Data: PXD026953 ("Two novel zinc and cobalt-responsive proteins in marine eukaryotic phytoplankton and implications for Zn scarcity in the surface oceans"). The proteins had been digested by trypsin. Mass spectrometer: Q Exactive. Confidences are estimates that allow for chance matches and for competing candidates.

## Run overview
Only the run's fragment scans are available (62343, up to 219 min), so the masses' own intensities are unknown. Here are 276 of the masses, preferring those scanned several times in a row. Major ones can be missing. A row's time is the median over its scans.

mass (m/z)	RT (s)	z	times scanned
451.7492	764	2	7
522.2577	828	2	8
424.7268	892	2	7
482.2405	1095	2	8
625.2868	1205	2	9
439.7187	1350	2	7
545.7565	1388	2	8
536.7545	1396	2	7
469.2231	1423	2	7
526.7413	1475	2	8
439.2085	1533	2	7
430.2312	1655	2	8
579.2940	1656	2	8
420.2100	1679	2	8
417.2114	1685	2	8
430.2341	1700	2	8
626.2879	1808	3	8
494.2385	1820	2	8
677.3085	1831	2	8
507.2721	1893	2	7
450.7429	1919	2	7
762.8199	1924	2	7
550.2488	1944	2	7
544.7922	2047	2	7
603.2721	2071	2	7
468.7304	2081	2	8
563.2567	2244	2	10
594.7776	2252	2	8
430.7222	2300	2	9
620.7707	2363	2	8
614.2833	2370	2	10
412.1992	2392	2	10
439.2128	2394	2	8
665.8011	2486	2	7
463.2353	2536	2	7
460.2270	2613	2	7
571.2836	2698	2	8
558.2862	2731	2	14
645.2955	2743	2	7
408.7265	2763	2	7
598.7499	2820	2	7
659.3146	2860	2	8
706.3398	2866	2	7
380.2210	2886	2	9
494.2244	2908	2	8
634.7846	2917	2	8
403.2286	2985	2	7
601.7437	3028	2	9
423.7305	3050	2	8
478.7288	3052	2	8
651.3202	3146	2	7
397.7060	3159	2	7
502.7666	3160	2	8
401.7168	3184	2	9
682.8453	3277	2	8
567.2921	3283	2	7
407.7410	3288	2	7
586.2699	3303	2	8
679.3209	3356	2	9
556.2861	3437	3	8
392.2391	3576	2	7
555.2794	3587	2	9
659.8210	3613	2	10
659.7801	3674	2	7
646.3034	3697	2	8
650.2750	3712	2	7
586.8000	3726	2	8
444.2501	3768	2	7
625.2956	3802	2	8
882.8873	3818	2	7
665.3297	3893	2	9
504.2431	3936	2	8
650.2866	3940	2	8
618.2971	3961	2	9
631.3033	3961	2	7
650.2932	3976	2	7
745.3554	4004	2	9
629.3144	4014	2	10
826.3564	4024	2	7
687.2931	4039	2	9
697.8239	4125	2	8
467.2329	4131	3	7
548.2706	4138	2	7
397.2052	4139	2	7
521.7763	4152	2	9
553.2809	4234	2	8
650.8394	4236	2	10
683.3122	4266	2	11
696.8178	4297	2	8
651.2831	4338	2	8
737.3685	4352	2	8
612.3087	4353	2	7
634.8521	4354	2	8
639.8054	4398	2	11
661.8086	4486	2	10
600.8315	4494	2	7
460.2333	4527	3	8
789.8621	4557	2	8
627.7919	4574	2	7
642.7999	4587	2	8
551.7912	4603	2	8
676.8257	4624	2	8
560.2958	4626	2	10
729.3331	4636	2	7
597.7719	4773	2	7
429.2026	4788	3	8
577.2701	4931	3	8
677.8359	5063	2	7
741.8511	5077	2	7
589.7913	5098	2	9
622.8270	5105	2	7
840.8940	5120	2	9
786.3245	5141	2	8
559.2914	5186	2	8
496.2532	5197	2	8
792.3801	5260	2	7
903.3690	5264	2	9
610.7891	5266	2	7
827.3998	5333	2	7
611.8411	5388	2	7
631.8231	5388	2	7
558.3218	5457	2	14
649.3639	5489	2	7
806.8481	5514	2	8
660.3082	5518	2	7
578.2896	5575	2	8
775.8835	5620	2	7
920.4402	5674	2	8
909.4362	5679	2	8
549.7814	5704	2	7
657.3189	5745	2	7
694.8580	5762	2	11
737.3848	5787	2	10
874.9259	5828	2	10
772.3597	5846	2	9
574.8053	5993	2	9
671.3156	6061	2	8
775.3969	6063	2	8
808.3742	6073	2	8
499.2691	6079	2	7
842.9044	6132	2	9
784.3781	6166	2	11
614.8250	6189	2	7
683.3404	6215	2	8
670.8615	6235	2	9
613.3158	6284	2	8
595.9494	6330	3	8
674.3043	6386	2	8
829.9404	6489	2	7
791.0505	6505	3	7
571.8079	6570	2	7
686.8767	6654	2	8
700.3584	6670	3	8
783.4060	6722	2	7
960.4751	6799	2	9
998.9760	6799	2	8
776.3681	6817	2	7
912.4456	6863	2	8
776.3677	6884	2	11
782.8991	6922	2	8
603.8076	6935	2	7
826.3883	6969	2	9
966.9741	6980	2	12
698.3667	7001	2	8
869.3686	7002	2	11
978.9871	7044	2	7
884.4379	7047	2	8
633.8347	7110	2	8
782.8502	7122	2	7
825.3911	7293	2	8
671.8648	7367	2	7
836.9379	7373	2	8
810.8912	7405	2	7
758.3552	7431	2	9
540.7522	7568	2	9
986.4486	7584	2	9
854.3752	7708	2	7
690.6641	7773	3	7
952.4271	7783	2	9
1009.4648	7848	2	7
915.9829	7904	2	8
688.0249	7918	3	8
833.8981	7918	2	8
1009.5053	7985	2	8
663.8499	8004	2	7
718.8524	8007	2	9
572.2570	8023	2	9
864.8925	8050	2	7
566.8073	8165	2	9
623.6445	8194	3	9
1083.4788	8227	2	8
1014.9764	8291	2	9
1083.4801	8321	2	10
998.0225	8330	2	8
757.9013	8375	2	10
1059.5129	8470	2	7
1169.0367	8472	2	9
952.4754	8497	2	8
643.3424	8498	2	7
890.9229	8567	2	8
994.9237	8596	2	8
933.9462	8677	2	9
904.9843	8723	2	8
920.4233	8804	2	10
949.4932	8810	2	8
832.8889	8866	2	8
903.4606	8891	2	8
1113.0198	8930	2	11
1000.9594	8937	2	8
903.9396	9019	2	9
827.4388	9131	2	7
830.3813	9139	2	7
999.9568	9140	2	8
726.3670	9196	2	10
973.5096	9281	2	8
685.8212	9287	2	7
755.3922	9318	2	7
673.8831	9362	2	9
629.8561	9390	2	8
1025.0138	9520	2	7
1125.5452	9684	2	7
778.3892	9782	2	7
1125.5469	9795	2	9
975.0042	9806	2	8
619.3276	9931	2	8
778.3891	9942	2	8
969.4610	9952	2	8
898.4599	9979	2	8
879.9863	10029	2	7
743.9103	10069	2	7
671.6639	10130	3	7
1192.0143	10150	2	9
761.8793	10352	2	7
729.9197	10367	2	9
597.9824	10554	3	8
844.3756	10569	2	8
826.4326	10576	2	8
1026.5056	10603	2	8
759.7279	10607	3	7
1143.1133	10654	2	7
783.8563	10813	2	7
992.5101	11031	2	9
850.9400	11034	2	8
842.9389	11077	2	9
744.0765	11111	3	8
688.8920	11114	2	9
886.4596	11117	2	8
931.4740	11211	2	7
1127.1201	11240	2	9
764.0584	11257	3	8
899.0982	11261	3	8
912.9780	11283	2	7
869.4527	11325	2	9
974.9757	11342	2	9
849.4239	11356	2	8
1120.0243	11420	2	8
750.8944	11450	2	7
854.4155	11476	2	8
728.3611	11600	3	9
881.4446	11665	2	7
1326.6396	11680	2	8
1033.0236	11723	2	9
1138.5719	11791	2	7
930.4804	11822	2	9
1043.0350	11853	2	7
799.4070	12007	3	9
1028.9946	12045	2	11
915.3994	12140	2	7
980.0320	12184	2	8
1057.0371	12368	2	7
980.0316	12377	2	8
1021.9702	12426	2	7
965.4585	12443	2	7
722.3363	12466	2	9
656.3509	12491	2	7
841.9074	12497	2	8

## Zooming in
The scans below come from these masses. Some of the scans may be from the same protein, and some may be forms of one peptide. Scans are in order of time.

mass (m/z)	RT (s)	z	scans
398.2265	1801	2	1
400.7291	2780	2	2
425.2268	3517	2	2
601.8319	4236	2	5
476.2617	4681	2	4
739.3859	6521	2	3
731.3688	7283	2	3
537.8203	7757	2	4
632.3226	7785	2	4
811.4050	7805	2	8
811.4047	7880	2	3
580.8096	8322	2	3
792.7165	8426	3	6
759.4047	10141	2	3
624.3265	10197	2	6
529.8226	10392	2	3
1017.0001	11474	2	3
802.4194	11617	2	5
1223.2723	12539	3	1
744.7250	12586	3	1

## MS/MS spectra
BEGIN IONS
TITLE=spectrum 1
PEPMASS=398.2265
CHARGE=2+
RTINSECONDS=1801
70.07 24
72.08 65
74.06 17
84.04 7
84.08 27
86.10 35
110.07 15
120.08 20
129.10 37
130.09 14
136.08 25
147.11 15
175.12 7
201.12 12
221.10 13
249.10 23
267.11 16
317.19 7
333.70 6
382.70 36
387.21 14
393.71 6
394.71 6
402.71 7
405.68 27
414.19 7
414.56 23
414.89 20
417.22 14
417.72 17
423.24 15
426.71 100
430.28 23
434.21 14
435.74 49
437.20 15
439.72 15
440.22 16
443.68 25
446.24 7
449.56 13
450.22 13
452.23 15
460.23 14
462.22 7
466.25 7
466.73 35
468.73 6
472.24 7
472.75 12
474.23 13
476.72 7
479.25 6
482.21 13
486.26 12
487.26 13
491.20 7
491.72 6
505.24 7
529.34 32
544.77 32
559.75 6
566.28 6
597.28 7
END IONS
Peak labels: [(175.12, "y1 +R"), (317.19, "y3 +AA"), (529.34, "y5 +VI"), (333.70, "y6²⁺ +H"), (267.11, "b2 +EH"), (249.10, "b2-H2O"), (72.08, "immonium V"), (84.04, "immonium E-H2O"), (86.10, "immonium L/I"), (110.07, "immonium H")]
Possible sequences:
1. EHVIAAR | 95%
Source protein: Acetyl-coa carboxylase (ACC, B5YMF5, Thalassiosira pseudonana)

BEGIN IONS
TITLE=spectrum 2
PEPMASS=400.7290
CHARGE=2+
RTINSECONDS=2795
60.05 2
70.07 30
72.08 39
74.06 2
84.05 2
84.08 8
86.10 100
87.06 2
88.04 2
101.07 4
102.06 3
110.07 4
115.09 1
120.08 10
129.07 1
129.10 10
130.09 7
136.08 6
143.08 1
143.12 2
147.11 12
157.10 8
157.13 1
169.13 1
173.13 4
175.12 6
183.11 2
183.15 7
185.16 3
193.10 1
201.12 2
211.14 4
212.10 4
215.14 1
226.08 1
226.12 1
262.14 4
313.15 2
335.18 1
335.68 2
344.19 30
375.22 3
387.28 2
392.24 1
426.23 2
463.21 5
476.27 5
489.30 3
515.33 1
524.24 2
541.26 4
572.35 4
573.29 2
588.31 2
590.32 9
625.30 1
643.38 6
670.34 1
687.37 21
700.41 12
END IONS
Peak labels: [(147.11, "y1 +K"), (262.14, "y2 +D"), (375.22, "y3 +L"), (476.27, "y4 +T"), (590.32, "y5 +N"), (687.37, "y6 +P"), (344.19, "y6²⁺"), (211.14, "b2 +LP"), (426.23, "b4 +NT"), (129.10, "y1-H2O"), (130.09, "y1-NH3"), (573.29, "y5-NH3"), (670.34, "y6-NH3"), (335.18, "y6-H2O²⁺"), (335.68, "y6-NH3²⁺"), (183.15, "a2"), (212.10, "int. PN"), (215.14, "int. TL"), (313.15, "int. PNT"), (541.26, "int. PNTLD"), (70.07, "immonium P"), (74.06, "immonium T"), (84.08, "immonium K-NH3"), (86.10, "immonium L/I"), (87.06, "immonium N"), (88.04, "immonium D")]
Possible sequences:
1. LPNTLDK | 99%
Source protein: Acetyl-coa carboxylase (ACC, B5YMF5, Thalassiosira pseudonana)

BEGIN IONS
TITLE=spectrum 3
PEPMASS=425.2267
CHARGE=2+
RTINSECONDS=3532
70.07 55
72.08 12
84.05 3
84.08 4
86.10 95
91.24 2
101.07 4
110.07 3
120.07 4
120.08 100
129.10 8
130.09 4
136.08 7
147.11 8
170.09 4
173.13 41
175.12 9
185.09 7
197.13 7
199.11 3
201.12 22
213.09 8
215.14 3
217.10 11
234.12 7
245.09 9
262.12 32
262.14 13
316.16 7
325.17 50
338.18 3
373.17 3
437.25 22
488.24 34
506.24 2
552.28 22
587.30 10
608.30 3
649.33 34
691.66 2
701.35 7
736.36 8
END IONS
Peak labels: [(175.12, "y1 +R"), (338.18, "y2 +Y"), (437.25, "y3 +V"), (552.28, "y4 +D"), (649.33, "y5 +P"), (325.17, "y5²⁺"), (736.36, "y6 +S"), (201.12, "b2 +IS"), (316.16, "y5-H2O²⁺"), (173.13, "a2"), (185.09, "int. SP"), (213.09, "int. PD"), (70.07, "immonium P"), (72.08, "immonium V"), (86.10, "immonium L/I"), (136.08, "immonium Y")]
Possible sequences:
1. ISPDVYR | 99%
Source protein: Acetyl-coa carboxylase (ACC, B5YMF5, Thalassiosira pseudonana)

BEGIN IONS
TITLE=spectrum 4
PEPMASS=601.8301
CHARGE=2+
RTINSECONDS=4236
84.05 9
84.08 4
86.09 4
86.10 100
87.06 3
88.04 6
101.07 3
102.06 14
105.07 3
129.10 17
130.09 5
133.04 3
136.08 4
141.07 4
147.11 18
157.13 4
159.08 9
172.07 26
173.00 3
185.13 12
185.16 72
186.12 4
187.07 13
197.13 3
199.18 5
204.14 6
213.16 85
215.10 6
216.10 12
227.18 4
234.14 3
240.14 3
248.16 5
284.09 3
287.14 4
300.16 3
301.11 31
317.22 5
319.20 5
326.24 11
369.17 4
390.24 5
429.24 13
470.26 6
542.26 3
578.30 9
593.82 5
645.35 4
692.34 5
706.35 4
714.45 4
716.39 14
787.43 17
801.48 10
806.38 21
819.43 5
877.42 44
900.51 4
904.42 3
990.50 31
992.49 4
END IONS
Peak labels: [(147.11, "y1 +K"), (248.16, "y2 +T"), (319.20, "y3 +A"), (390.24, "y4 +A"), (578.30, "y6 +GM"), (692.34, "y7 +N"), (806.38, "y8 +N"), (877.42, "y9 +A"), (990.50, "y10 +I"), (213.16, "b2 +VL"), (326.24, "b3 +I"), (129.10, "y1-H2O"), (130.09, "y1-NH3"), (185.16, "a2"), (157.13, "int. IA-CO"), (185.13, "int. IA"), (199.18, "int. LI-CO"), (227.18, "int. LI"), (84.08, "immonium K-NH3"), (86.10, "immonium L/I"), (87.06, "immonium N")]
Possible sequences:
1. VLIANNGMAATK | 99%
Source protein: Acetyl-coa carboxylase (ACC, B5YMF5, Thalassiosira pseudonana)
Likely interfering peptide: NGELAADGNIVK [z=2] - b2 172.07, b3 301.11, y6 645.35, y7 716.39, y8 787.43

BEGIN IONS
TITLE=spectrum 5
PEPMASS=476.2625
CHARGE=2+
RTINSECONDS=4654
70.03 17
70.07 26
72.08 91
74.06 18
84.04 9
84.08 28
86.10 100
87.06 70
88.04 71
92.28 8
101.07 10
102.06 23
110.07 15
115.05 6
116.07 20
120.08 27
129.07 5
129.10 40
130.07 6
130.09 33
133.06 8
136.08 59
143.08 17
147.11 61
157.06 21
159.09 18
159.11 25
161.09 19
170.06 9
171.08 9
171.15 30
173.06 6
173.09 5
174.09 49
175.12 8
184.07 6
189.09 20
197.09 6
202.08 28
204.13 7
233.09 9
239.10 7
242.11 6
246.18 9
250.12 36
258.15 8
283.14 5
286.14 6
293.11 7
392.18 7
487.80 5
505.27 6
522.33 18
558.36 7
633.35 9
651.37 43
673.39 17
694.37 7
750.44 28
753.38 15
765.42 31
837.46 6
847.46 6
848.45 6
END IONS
Peak labels: [(147.11, "y1 +K"), (246.18, "y2 +V"), (522.33, "y4 +YL"), (651.37, "y5 +E"), (750.44, "y6 +V"), (837.46, "y7 +S"), (202.08, "b2 +NS"), (129.10, "y1-H2O"), (130.09, "y1-NH3"), (633.35, "y5-H2O"), (184.07, "b2-H2O"), (283.14, "b3-H2O"), (87.06, "a1"), (174.09, "a2"), (293.11, "int. EY"), (392.18, "int. VEY"), (505.27, "int. VEYL"), (72.08, "immonium V"), (84.04, "immonium E-H2O"), (84.08, "immonium K-NH3"), (86.10, "immonium L/I"), (102.06, "immonium E"), (136.08, "immonium Y")]
Possible sequences:
1. NSVEYLVK | 99%
Source protein: Acetyl-coa carboxylase (ACC, B5YMF5, Thalassiosira pseudonana)

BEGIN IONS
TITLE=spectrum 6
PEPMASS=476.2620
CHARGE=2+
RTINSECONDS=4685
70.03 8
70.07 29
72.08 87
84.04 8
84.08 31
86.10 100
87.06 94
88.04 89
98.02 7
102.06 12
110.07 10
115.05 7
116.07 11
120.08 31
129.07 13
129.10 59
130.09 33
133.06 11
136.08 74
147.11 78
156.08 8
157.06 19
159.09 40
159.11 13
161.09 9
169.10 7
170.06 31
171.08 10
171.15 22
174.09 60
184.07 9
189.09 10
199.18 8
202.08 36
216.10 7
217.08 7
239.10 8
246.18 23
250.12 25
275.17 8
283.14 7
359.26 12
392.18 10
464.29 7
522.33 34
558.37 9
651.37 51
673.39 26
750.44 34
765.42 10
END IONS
Same precursor as scan 5. Shared peaks include that scan's b2, y1, y2, y4, y5 and y6.
Peak labels: [(147.11, "y1 +K"), (246.18, "y2 +V"), (359.26, "y3 +L"), (522.33, "y4 +Y"), (651.37, "y5 +E"), (750.44, "y6 +V"), (202.08, "b2 +NS"), (129.10, "y1-H2O"), (130.09, "y1-NH3"), (184.07, "b2-H2O"), (283.14, "b3-H2O"), (87.06, "a1"), (174.09, "a2"), (392.18, "int. VEY"), (72.08, "immonium V"), (84.04, "immonium E-H2O"), (84.08, "immonium K-NH3"), (86.10, "immonium L/I"), (102.06, "immonium E"), (136.08, "immonium Y")]
Possible sequences:
1. NSVEYLVK | 99%
Source protein: Acetyl-coa carboxylase (ACC, B5YMF5, Thalassiosira pseudonana)

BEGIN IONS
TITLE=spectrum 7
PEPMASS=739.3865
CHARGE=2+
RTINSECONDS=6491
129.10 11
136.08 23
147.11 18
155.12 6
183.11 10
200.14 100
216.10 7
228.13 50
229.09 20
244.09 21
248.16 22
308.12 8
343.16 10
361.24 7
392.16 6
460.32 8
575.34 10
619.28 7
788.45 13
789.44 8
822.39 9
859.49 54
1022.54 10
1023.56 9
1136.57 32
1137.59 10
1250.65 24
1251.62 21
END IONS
Peak labels: [(147.11, "y1 +K"), (248.16, "y2 +T"), (361.24, "y3 +I"), (460.32, "y4 +V"), (575.34, "y5 +D"), (788.45, "y7 +NV"), (859.49, "y8 +A"), (1022.54, "y9 +Y"), (1250.65, "y11 +NN"), (228.13, "b2 +NL"), (619.28, "b5 +NNY"), (129.10, "y1-H2O"), (200.14, "a2"), (229.09, "int. NN"), (392.16, "int. NNY"), (136.08, "immonium Y")]
Possible sequences:
1. NLNNYANVDVITK | 99%
Source protein: Acetyl-coa carboxylase (ACC, B5YMF5, Thalassiosira pseudonana)

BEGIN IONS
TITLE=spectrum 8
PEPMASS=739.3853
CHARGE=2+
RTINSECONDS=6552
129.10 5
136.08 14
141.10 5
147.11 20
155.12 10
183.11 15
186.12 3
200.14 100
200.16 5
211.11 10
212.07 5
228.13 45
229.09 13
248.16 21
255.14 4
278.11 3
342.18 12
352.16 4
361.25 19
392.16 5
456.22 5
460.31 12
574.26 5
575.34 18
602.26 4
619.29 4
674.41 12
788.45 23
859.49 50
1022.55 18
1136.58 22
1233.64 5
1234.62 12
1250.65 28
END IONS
Same precursor as scan 7. Shared peaks include scan 7's y1, y2, y3, y4, y5, y7, y8 and y9.
Peak labels: [(147.11, "y1 +K"), (248.16, "y2 +T"), (361.25, "y3 +I"), (460.31, "y4 +V"), (575.34, "y5 +D"), (674.41, "y6 +V"), (788.45, "y7 +N"), (859.49, "y8 +A"), (1022.55, "y9 +Y"), (1136.58, "y10 +N"), (228.13, "b2 +NL"), (342.18, "b3 +N"), (456.22, "b4 +N"), (619.29, "b5 +Y"), (129.10, "y1-H2O"), (211.11, "b2-NH3"), (602.26, "b5-NH3"), (200.14, "a2"), (229.09, "int. NN"), (278.11, "int. NY"), (392.16, "int. NNY"), (136.08, "immonium Y")]
Possible sequences:
1. NLNNYANVDVITK | 99%
Source protein: Acetyl-coa carboxylase (ACC, B5YMF5, Thalassiosira pseudonana)

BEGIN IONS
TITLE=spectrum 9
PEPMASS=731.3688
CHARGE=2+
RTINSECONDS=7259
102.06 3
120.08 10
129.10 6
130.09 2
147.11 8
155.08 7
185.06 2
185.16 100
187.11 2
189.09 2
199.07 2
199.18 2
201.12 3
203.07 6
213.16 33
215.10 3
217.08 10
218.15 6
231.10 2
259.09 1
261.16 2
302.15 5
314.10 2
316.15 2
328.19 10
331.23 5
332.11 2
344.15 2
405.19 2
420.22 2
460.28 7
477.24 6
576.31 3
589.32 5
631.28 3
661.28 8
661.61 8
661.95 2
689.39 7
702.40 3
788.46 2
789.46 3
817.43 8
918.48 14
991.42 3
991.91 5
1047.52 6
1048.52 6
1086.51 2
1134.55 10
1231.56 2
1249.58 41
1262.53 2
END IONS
Peak labels: [(147.11, "y1 +K"), (218.15, "y2 +A"), (331.23, "y3 +L"), (460.28, "y4 +E"), (589.32, "y5 +E"), (702.40, "y6 +L"), (817.43, "y7 +D"), (918.48, "y8 +T"), (1047.52, "y9 +E"), (1134.55, "y10 +S"), (1249.58, "y11 +D"), (213.16, "b2 +LV"), (328.19, "b3 +D"), (129.10, "y1-H2O"), (130.09, "y1-NH3"), (201.12, "y2-NH3"), (185.16, "a2"), (185.06, "int. DS-H2O"), (187.11, "int. VD-CO"), (189.09, "int. SE-CO"), (199.07, "int. SE-H2O"), (203.07, "int. DS"), (215.10, "int. VD"), (217.08, "int. SE"), (231.10, "int. ET"), (259.09, "int. EE"), (314.10, "int. DSE-H2O"), (332.11, "int. DSE"), (102.06, "immonium E"), (1048.52, "y9 isotope")]
Possible sequences:
1. LVDSETDLEELAK | 99%
Source protein: Acetyl-coa carboxylase (ACC, B5YMF5, Thalassiosira pseudonana)

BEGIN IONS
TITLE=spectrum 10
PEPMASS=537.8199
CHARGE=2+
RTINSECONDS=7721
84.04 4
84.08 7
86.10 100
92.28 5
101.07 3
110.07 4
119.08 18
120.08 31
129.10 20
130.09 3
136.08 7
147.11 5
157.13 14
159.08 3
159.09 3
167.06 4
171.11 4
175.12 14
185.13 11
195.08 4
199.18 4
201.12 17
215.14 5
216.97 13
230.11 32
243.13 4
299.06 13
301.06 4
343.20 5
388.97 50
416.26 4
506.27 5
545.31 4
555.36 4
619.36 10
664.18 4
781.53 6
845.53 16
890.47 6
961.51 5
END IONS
Peak labels: [(175.12, "y1 +R"), (506.27, "y4 +AM(+15.99)I"), (619.36, "y5 +L"), (845.53, "y7 +LL"), (230.11, "b2 +TQ"), (343.20, "b3 +L"), (555.36, "y5-CH4SO"), (781.53, "y7-CH4SO"), (84.04, "immonium Q-NH3"), (86.10, "immonium L/I"), (101.07, "immonium Q")]
Possible sequences:
1. TQLLLAM(+15.99)IR | 99%
Source protein: Acetyl-coa carboxylase (ACC, B5YMF5, Thalassiosira pseudonana)

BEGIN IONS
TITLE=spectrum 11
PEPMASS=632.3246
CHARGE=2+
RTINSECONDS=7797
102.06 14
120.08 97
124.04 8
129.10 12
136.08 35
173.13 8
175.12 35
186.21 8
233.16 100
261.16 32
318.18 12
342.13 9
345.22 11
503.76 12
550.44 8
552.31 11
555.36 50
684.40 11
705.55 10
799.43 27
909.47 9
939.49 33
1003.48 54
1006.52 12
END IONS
Peak labels: [(175.12, "y1 +R"), (345.22, "y3 +GL"), (555.36, "y5 +PL"), (684.40, "y6 +E"), (799.43, "y7 +D"), (1003.48, "y9 +GM(+15.99)"), (261.16, "b2 +IF"), (318.18, "b3 +G"), (939.49, "y9-CH4SO"), (233.16, "a2"), (342.13, "int. DEP"), (102.06, "immonium E"), (120.08, "immonium F")]
Possible sequences:
1. IFGM(+15.99)DEPLGLR | 99%
Source protein: Acetyl-coa carboxylase (ACC, B5YMF5, Thalassiosira pseudonana)

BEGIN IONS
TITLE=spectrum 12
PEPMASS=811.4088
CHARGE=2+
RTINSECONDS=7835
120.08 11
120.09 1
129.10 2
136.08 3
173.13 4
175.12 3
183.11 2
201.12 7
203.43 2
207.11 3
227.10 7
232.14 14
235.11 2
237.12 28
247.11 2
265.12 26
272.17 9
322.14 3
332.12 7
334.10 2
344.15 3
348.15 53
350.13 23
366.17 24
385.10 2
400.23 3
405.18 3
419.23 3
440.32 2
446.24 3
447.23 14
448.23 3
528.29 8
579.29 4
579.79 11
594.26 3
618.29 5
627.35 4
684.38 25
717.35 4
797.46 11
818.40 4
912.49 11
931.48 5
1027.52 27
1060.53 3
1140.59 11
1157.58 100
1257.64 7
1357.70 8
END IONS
Peak labels: [(175.12, "y1 +R"), (232.14, "y2 +G"), (446.24, "y4 +VD"), (618.29, "y6 +GD"), (717.35, "y7 +V"), (818.40, "y8 +T"), (931.48, "y9 +L"), (1060.53, "y10 +E"), (1157.58, "y11 +P"), (579.29, "y11²⁺"), (1357.70, "y13 +TV"), (265.12, "b2 +TY"), (366.17, "b3 +T"), (247.11, "b2-H2O"), (348.15, "b3-H2O"), (1257.64, "b12-H2O"), (237.12, "a2"), (173.13, "int. TV-CO"), (183.11, "int. TV-H2O"), (201.12, "int. TV"), (227.10, "int. PE"), (136.08, "immonium Y")]
Possible sequences:
1. TYTVPELTVGDVDGR | 99%
Source protein: Acetyl-coa carboxylase (ACC, B5YMF5, Thalassiosira pseudonana)

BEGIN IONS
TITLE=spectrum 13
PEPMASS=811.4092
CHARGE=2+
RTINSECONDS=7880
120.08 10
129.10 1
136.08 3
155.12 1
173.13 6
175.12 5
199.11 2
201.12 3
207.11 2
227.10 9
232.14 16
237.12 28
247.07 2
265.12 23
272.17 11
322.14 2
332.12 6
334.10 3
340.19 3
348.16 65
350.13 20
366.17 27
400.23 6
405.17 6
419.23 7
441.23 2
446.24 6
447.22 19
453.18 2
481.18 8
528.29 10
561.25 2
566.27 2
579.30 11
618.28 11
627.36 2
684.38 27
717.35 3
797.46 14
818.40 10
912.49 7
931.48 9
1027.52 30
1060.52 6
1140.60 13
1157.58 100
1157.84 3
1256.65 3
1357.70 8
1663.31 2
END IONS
The same precursor as scan 12. Recurring here: scan 12's y6, y7, y8, y9, y10, y11, y11²⁺ and y13.
Peak labels: [(175.12, "y1 +R"), (232.14, "y2 +G"), (446.24, "y4 +VD"), (618.28, "y6 +GD"), (717.35, "y7 +V"), (818.40, "y8 +T"), (931.48, "y9 +L"), (1060.52, "y10 +E"), (1157.58, "y11 +P"), (579.30, "y11²⁺"), (1256.65, "y12 +V"), (1357.70, "y13 +T"), (265.12, "b2 +TY"), (366.17, "b3 +T"), (348.16, "b3-H2O"), (447.22, "b4-H2O"), (237.12, "a2"), (173.13, "int. TV-CO"), (199.11, "int. PE-CO"), (201.12, "int. TV"), (227.10, "int. PE"), (340.19, "int. PEL"), (136.08, "immonium Y")]
Possible sequences:
1. TYTVPELTVGDVDGR | 99%
Source protein: Acetyl-coa carboxylase (ACC, B5YMF5, Thalassiosira pseudonana)

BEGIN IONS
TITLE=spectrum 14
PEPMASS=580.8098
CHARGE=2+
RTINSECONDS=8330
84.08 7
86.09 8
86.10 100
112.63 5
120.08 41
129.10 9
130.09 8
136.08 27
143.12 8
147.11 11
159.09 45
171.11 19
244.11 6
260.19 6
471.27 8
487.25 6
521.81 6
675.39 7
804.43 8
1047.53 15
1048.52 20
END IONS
Peak labels: [(147.11, "y1 +K"), (260.19, "y2 +I"), (675.39, "y6"), (804.43, "y7 +E"), (1047.53, "y9 +GW"), (171.11, "b2 +IG"), (129.10, "y1-H2O"), (130.09, "y1-NH3"), (487.25, "y8-NH3²⁺"), (143.12, "a2"), (244.11, "int. GW"), (84.08, "immonium K-NH3"), (86.10, "immonium L/I"), (159.09, "immonium W")]
Possible sequences:
1. IGWENGIMIK | 99%
Source protein: Acetyl-coa carboxylase (ACC, B5YMF5, Thalassiosira pseudonana)

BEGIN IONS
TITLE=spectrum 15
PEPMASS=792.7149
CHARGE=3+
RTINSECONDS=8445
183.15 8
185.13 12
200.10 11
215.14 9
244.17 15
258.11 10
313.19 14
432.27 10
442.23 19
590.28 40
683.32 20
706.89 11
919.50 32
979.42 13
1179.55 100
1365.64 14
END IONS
Peak labels: [(244.17, "y2 +PK"), (1179.55, "y11"), (590.28, "y11²⁺"), (1365.64, "y12 +W"), (683.32, "y12²⁺"), (185.13, "b2 +IA"), (313.19, "b3 +Q"), (442.23, "b4 +E"), (200.10, "int. AQ"), (258.11, "int. QE")]
Possible sequences:
1. IAQEQGVDAVWPGWGHASENPK | 90%
Source protein: Acetyl-coa carboxylase (ACC, B5YMF5, Thalassiosira pseudonana)

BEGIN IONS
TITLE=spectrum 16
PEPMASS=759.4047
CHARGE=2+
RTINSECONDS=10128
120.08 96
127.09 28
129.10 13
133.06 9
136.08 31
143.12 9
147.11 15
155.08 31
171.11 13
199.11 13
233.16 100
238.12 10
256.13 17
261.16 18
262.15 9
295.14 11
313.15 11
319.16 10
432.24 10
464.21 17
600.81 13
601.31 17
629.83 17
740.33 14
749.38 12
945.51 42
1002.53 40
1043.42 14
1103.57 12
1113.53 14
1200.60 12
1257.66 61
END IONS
Peak labels: [(147.11, "y1 +K"), (319.16, "y3 +GD"), (432.24, "y4 +L"), (749.38, "y7 +MSV"), (945.51, "y9 +PV"), (1002.53, "y10 +G"), (1103.57, "y11 +T"), (600.81, "y12²⁺ +P"), (1257.66, "y13 +G"), (261.16, "b2 +FI"), (129.10, "y1-H2O"), (601.31, "y6-NH3"), (233.16, "a2"), (127.09, "int. GP-CO"), (143.12, "int. IG-CO"), (155.08, "int. GP"), (171.11, "int. IG"), (199.11, "int. PT"), (238.12, "int. GPT-H2O"), (256.13, "int. GPT"), (313.15, "int. GPTG"), (120.08, "immonium F")]
Possible sequences:
1. FIGPTGPVMSVLGDK | 99%
Source protein: Acetyl-coa carboxylase (ACC, B5YMF5, Thalassiosira pseudonana)

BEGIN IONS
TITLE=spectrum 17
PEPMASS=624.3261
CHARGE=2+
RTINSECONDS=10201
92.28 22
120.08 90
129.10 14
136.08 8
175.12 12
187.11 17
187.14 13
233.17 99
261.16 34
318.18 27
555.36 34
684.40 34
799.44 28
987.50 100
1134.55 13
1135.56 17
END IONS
Against scan 11, the neutral mass is about 16.00 Da lighter. Recurring here: that scan's b2, b3, y1, y5, y6 and y7. Shifted by that mass: that scan's y9 to 987.50.
Peak labels: [(175.12, "y1 +R"), (555.36, "y5"), (684.40, "y6 +E"), (799.44, "y7 +D"), (987.50, "y9 +GM"), (261.16, "b2 +IF"), (318.18, "b3 +G"), (233.17, "a2"), (120.08, "immonium F")]
Possible sequences:
1. IFGMDEPLGLR | 99%
Source protein: Acetyl-coa carboxylase (ACC, B5YMF5, Thalassiosira pseudonana)

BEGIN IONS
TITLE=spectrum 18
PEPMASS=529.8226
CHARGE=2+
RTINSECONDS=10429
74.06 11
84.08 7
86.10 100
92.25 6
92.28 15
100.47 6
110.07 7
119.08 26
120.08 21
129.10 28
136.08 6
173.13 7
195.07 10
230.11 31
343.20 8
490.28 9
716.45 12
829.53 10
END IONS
Compared with scan 10, the neutral mass is about 15.99 Da lighter. Shared peaks include scan 10's b2 and b3. Shifted by that mass: that scan's y4 to 490.28, y7 to 829.53.
Peak labels: [(490.28, "y4"), (716.45, "y6 +LL"), (829.53, "y7 +L"), (230.11, "b2 +TQ"), (343.20, "b3 +L"), (74.06, "a1"), (86.10, "immonium L/I")]
Possible sequences:
1. TQLLLAMIR | 90%
Source protein: Acetyl-coa carboxylase (ACC, B5YMF5, Thalassiosira pseudonana)

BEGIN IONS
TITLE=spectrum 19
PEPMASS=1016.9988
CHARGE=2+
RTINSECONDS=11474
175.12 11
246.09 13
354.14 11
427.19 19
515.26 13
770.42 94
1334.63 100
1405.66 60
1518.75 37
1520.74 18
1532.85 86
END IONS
Peak labels: [(175.12, "y1 +R"), (770.42, "y7"), (1334.63, "y12"), (1405.66, "y13 +A"), (1518.75, "y14 +L"), (515.26, "b5"), (246.09, "int. MN")]
Possible sequences:
1. AVMNVLAGFNMDPEAVAQR | 90%
Source protein: Acetyl-coa carboxylase (ACC, B5YMF5, Thalassiosira pseudonana)

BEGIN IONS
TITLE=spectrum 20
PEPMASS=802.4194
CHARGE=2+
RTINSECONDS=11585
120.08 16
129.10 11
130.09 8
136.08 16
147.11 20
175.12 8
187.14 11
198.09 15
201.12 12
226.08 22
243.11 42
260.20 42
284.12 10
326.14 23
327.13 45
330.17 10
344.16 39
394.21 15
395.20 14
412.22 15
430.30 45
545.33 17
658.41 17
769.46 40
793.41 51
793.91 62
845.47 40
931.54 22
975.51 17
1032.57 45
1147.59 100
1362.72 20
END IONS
Peak labels: [(147.11, "y1 +K"), (260.20, "y2 +I"), (430.30, "y4 +GI"), (545.33, "y5 +D"), (658.41, "y6 +L"), (931.54, "y8 +SW"), (1032.57, "y9 +T"), (1147.59, "y10 +D"), (243.11, "b2 +QN"), (344.16, "b3 +T"), (129.10, "y1-H2O"), (130.09, "y1-NH3"), (226.08, "b2-NH3"), (326.14, "b3-H2O"), (327.13, "b3-NH3"), (793.41, "precursor-H2O²⁺"), (793.91, "precursor-NH3²⁺"), (330.17, "int. TID")]
Possible sequences:
1. QNTIDTSWLDGIIK | 99%
Source protein: Acetyl-coa carboxylase (ACC, B5YMF5, Thalassiosira pseudonana)

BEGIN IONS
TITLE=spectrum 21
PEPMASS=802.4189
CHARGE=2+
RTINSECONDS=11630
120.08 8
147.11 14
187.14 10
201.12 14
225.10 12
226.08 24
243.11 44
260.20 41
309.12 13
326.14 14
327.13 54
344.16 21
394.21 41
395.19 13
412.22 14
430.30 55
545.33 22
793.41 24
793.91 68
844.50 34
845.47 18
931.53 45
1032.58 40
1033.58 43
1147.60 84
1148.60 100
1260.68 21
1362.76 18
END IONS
Same precursor as scan 20. Shared peaks include scan 20's b3, y1, y2, y4, y5, y8, y9 and y10.
Peak labels: [(147.11, "y1 +K"), (260.20, "y2 +I"), (430.30, "y4 +GI"), (545.33, "y5 +D"), (931.53, "y8 +SWL"), (1032.58, "y9 +T"), (1147.60, "y10 +D"), (1260.68, "y11 +I"), (243.11, "b2 +QN"), (344.16, "b3 +T"), (225.10, "b2-H2O"), (226.08, "b2-NH3"), (326.14, "b3-H2O"), (327.13, "b3-NH3"), (793.41, "precursor-H2O²⁺"), (793.91, "precursor-NH3²⁺"), (1033.58, "y9 isotope"), (1148.60, "y10 isotope")]
Possible sequences:
1. QNTIDTSWLDGIIK | 99%
Source protein: Acetyl-coa carboxylase (ACC, B5YMF5, Thalassiosira pseudonana)

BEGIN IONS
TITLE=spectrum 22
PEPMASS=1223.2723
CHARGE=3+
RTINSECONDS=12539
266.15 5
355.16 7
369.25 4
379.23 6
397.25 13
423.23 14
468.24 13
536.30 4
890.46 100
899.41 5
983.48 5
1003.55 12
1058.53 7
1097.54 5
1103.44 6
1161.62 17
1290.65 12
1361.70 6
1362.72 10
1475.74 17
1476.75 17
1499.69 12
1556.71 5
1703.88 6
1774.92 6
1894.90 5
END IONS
Peak labels: [(423.23, "y3 +FEK"), (536.30, "y4 +I"), (890.46, "y7 +PQE"), (1003.55, "y8 +I"), (1161.62, "y10 +GT"), (1290.65, "y11 +E"), (1361.70, "y12 +A"), (1475.74, "y13 +N"), (397.25, "b4"), (1058.53, "b10"), (1499.69, "b15"), (1556.71, "b16 +G"), (1894.90, "b19 +PLQ"), (266.15, "b3-H2O"), (379.23, "b4-H2O"), (1097.54, "b11-H2O"), (369.25, "a4"), (355.16, "int. PQE"), (468.24, "int. IPQE"), (1476.75, "y13 isotope")]
Possible sequences:
1. VPSIPWSGSFGGPDDGPLQANLNAEGTIPQEIFEK | 90%
Source protein: Acetyl-coa carboxylase (ACC, B5YMF5, Thalassiosira pseudonana)

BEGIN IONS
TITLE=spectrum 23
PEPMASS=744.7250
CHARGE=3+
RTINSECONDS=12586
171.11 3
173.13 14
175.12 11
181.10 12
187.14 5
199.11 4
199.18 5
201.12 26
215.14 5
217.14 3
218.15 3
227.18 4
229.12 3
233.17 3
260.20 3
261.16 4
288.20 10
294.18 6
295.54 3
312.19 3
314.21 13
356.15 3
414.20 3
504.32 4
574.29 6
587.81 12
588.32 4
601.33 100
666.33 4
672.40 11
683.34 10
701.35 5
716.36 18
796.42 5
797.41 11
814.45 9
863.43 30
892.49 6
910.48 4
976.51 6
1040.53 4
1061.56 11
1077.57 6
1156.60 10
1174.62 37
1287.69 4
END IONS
Peak labels: [(175.12, "y1 +R"), (288.20, "y2 +L"), (601.33, "y5 +PSE"), (716.36, "y6 +D"), (863.43, "y7 +F"), (976.51, "y8 +I"), (1077.57, "y9 +T"), (1174.62, "y10 +P"), (587.81, "y10²⁺"), (201.12, "b2 +LS"), (314.21, "b3 +L"), (701.35, "b7"), (814.45, "b8 +I"), (1156.60, "y10-H2O"), (683.34, "b7-H2O"), (796.42, "b8-H2O"), (797.41, "b8-NH3"), (910.48, "b9-NH3"), (1040.53, "b10-H2O"), (173.13, "a2"), (171.11, "int. PT-CO"), (181.10, "int. PT-H2O"), (187.14, "int. TI-CO"), (199.11, "int. PT"), (199.18, "int. IL-CO"), (215.14, "int. TI"), (227.18, "int. IL"), (229.12, "int. LD"), (233.17, "int. IF-CO"), (261.16, "int. IF"), (294.18, "int. PTI-H2O"), (312.19, "int. PTI"), (574.29, "int. PTIFD")]
Possible sequences:
1. LSLDGNTILMPTIFDPSELR | 99%
Source protein: Acetyl-coa carboxylase (ACC, B5YMF5, Thalassiosira pseudonana)

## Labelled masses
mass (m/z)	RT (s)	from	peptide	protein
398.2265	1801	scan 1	EHVIAAR	ACC
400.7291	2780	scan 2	LPNTLDK	ACC
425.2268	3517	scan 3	ISPDVYR	ACC
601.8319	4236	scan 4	VLIANNGMAATK	ACC
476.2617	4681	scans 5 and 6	NSVEYLVK	ACC
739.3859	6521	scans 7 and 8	NLNNYANVDVITK	ACC
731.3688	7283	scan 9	LVDSETDLEELAK	ACC
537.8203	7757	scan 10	TQLLLAM(+15.99)IR	ACC
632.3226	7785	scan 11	IFGM(+15.99)DEPLGLR	ACC
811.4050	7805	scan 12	TYTVPELTVGDVDGR	ACC
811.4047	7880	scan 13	TYTVPELTVGDVDGR	ACC
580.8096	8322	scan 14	IGWENGIMIK	ACC
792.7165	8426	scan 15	IAQEQGVDAVWPGWGHASENPK	ACC
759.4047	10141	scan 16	FIGPTGPVMSVLGDK	ACC
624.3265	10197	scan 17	IFGMDEPLGLR	ACC
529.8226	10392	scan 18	TQLLLAMIR	ACC
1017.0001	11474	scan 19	AVMNVLAGFNMDPEAVAQR	ACC
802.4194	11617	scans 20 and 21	QNTIDTSWLDGIIK	ACC
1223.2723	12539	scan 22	VPSIPWSGSFGGPDDGPLQANLNAEGTIPQEIFEK	ACC
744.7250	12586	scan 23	LSLDGNTILMPTIFDPSELR	ACC

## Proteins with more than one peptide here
- Scans 1, 2, 3, 4, 5, 6, 7, 8, 9, 10, 11, 12, 13, 14, 15, 16, 17, 18, 19, 20, 21, 22 and 23: 17 peptides of Acetyl-coa carboxylase (ACC, B5YMF5, Thalassiosira pseudonana). These scans cover residues 99-110, 161-202, 207-221, 233-267, 283-292, 485-491, 571-578, 587-600, 671-677, 708-738, 833-851, 917-925, 987-999 and 1036-1050 of its 2088 residues.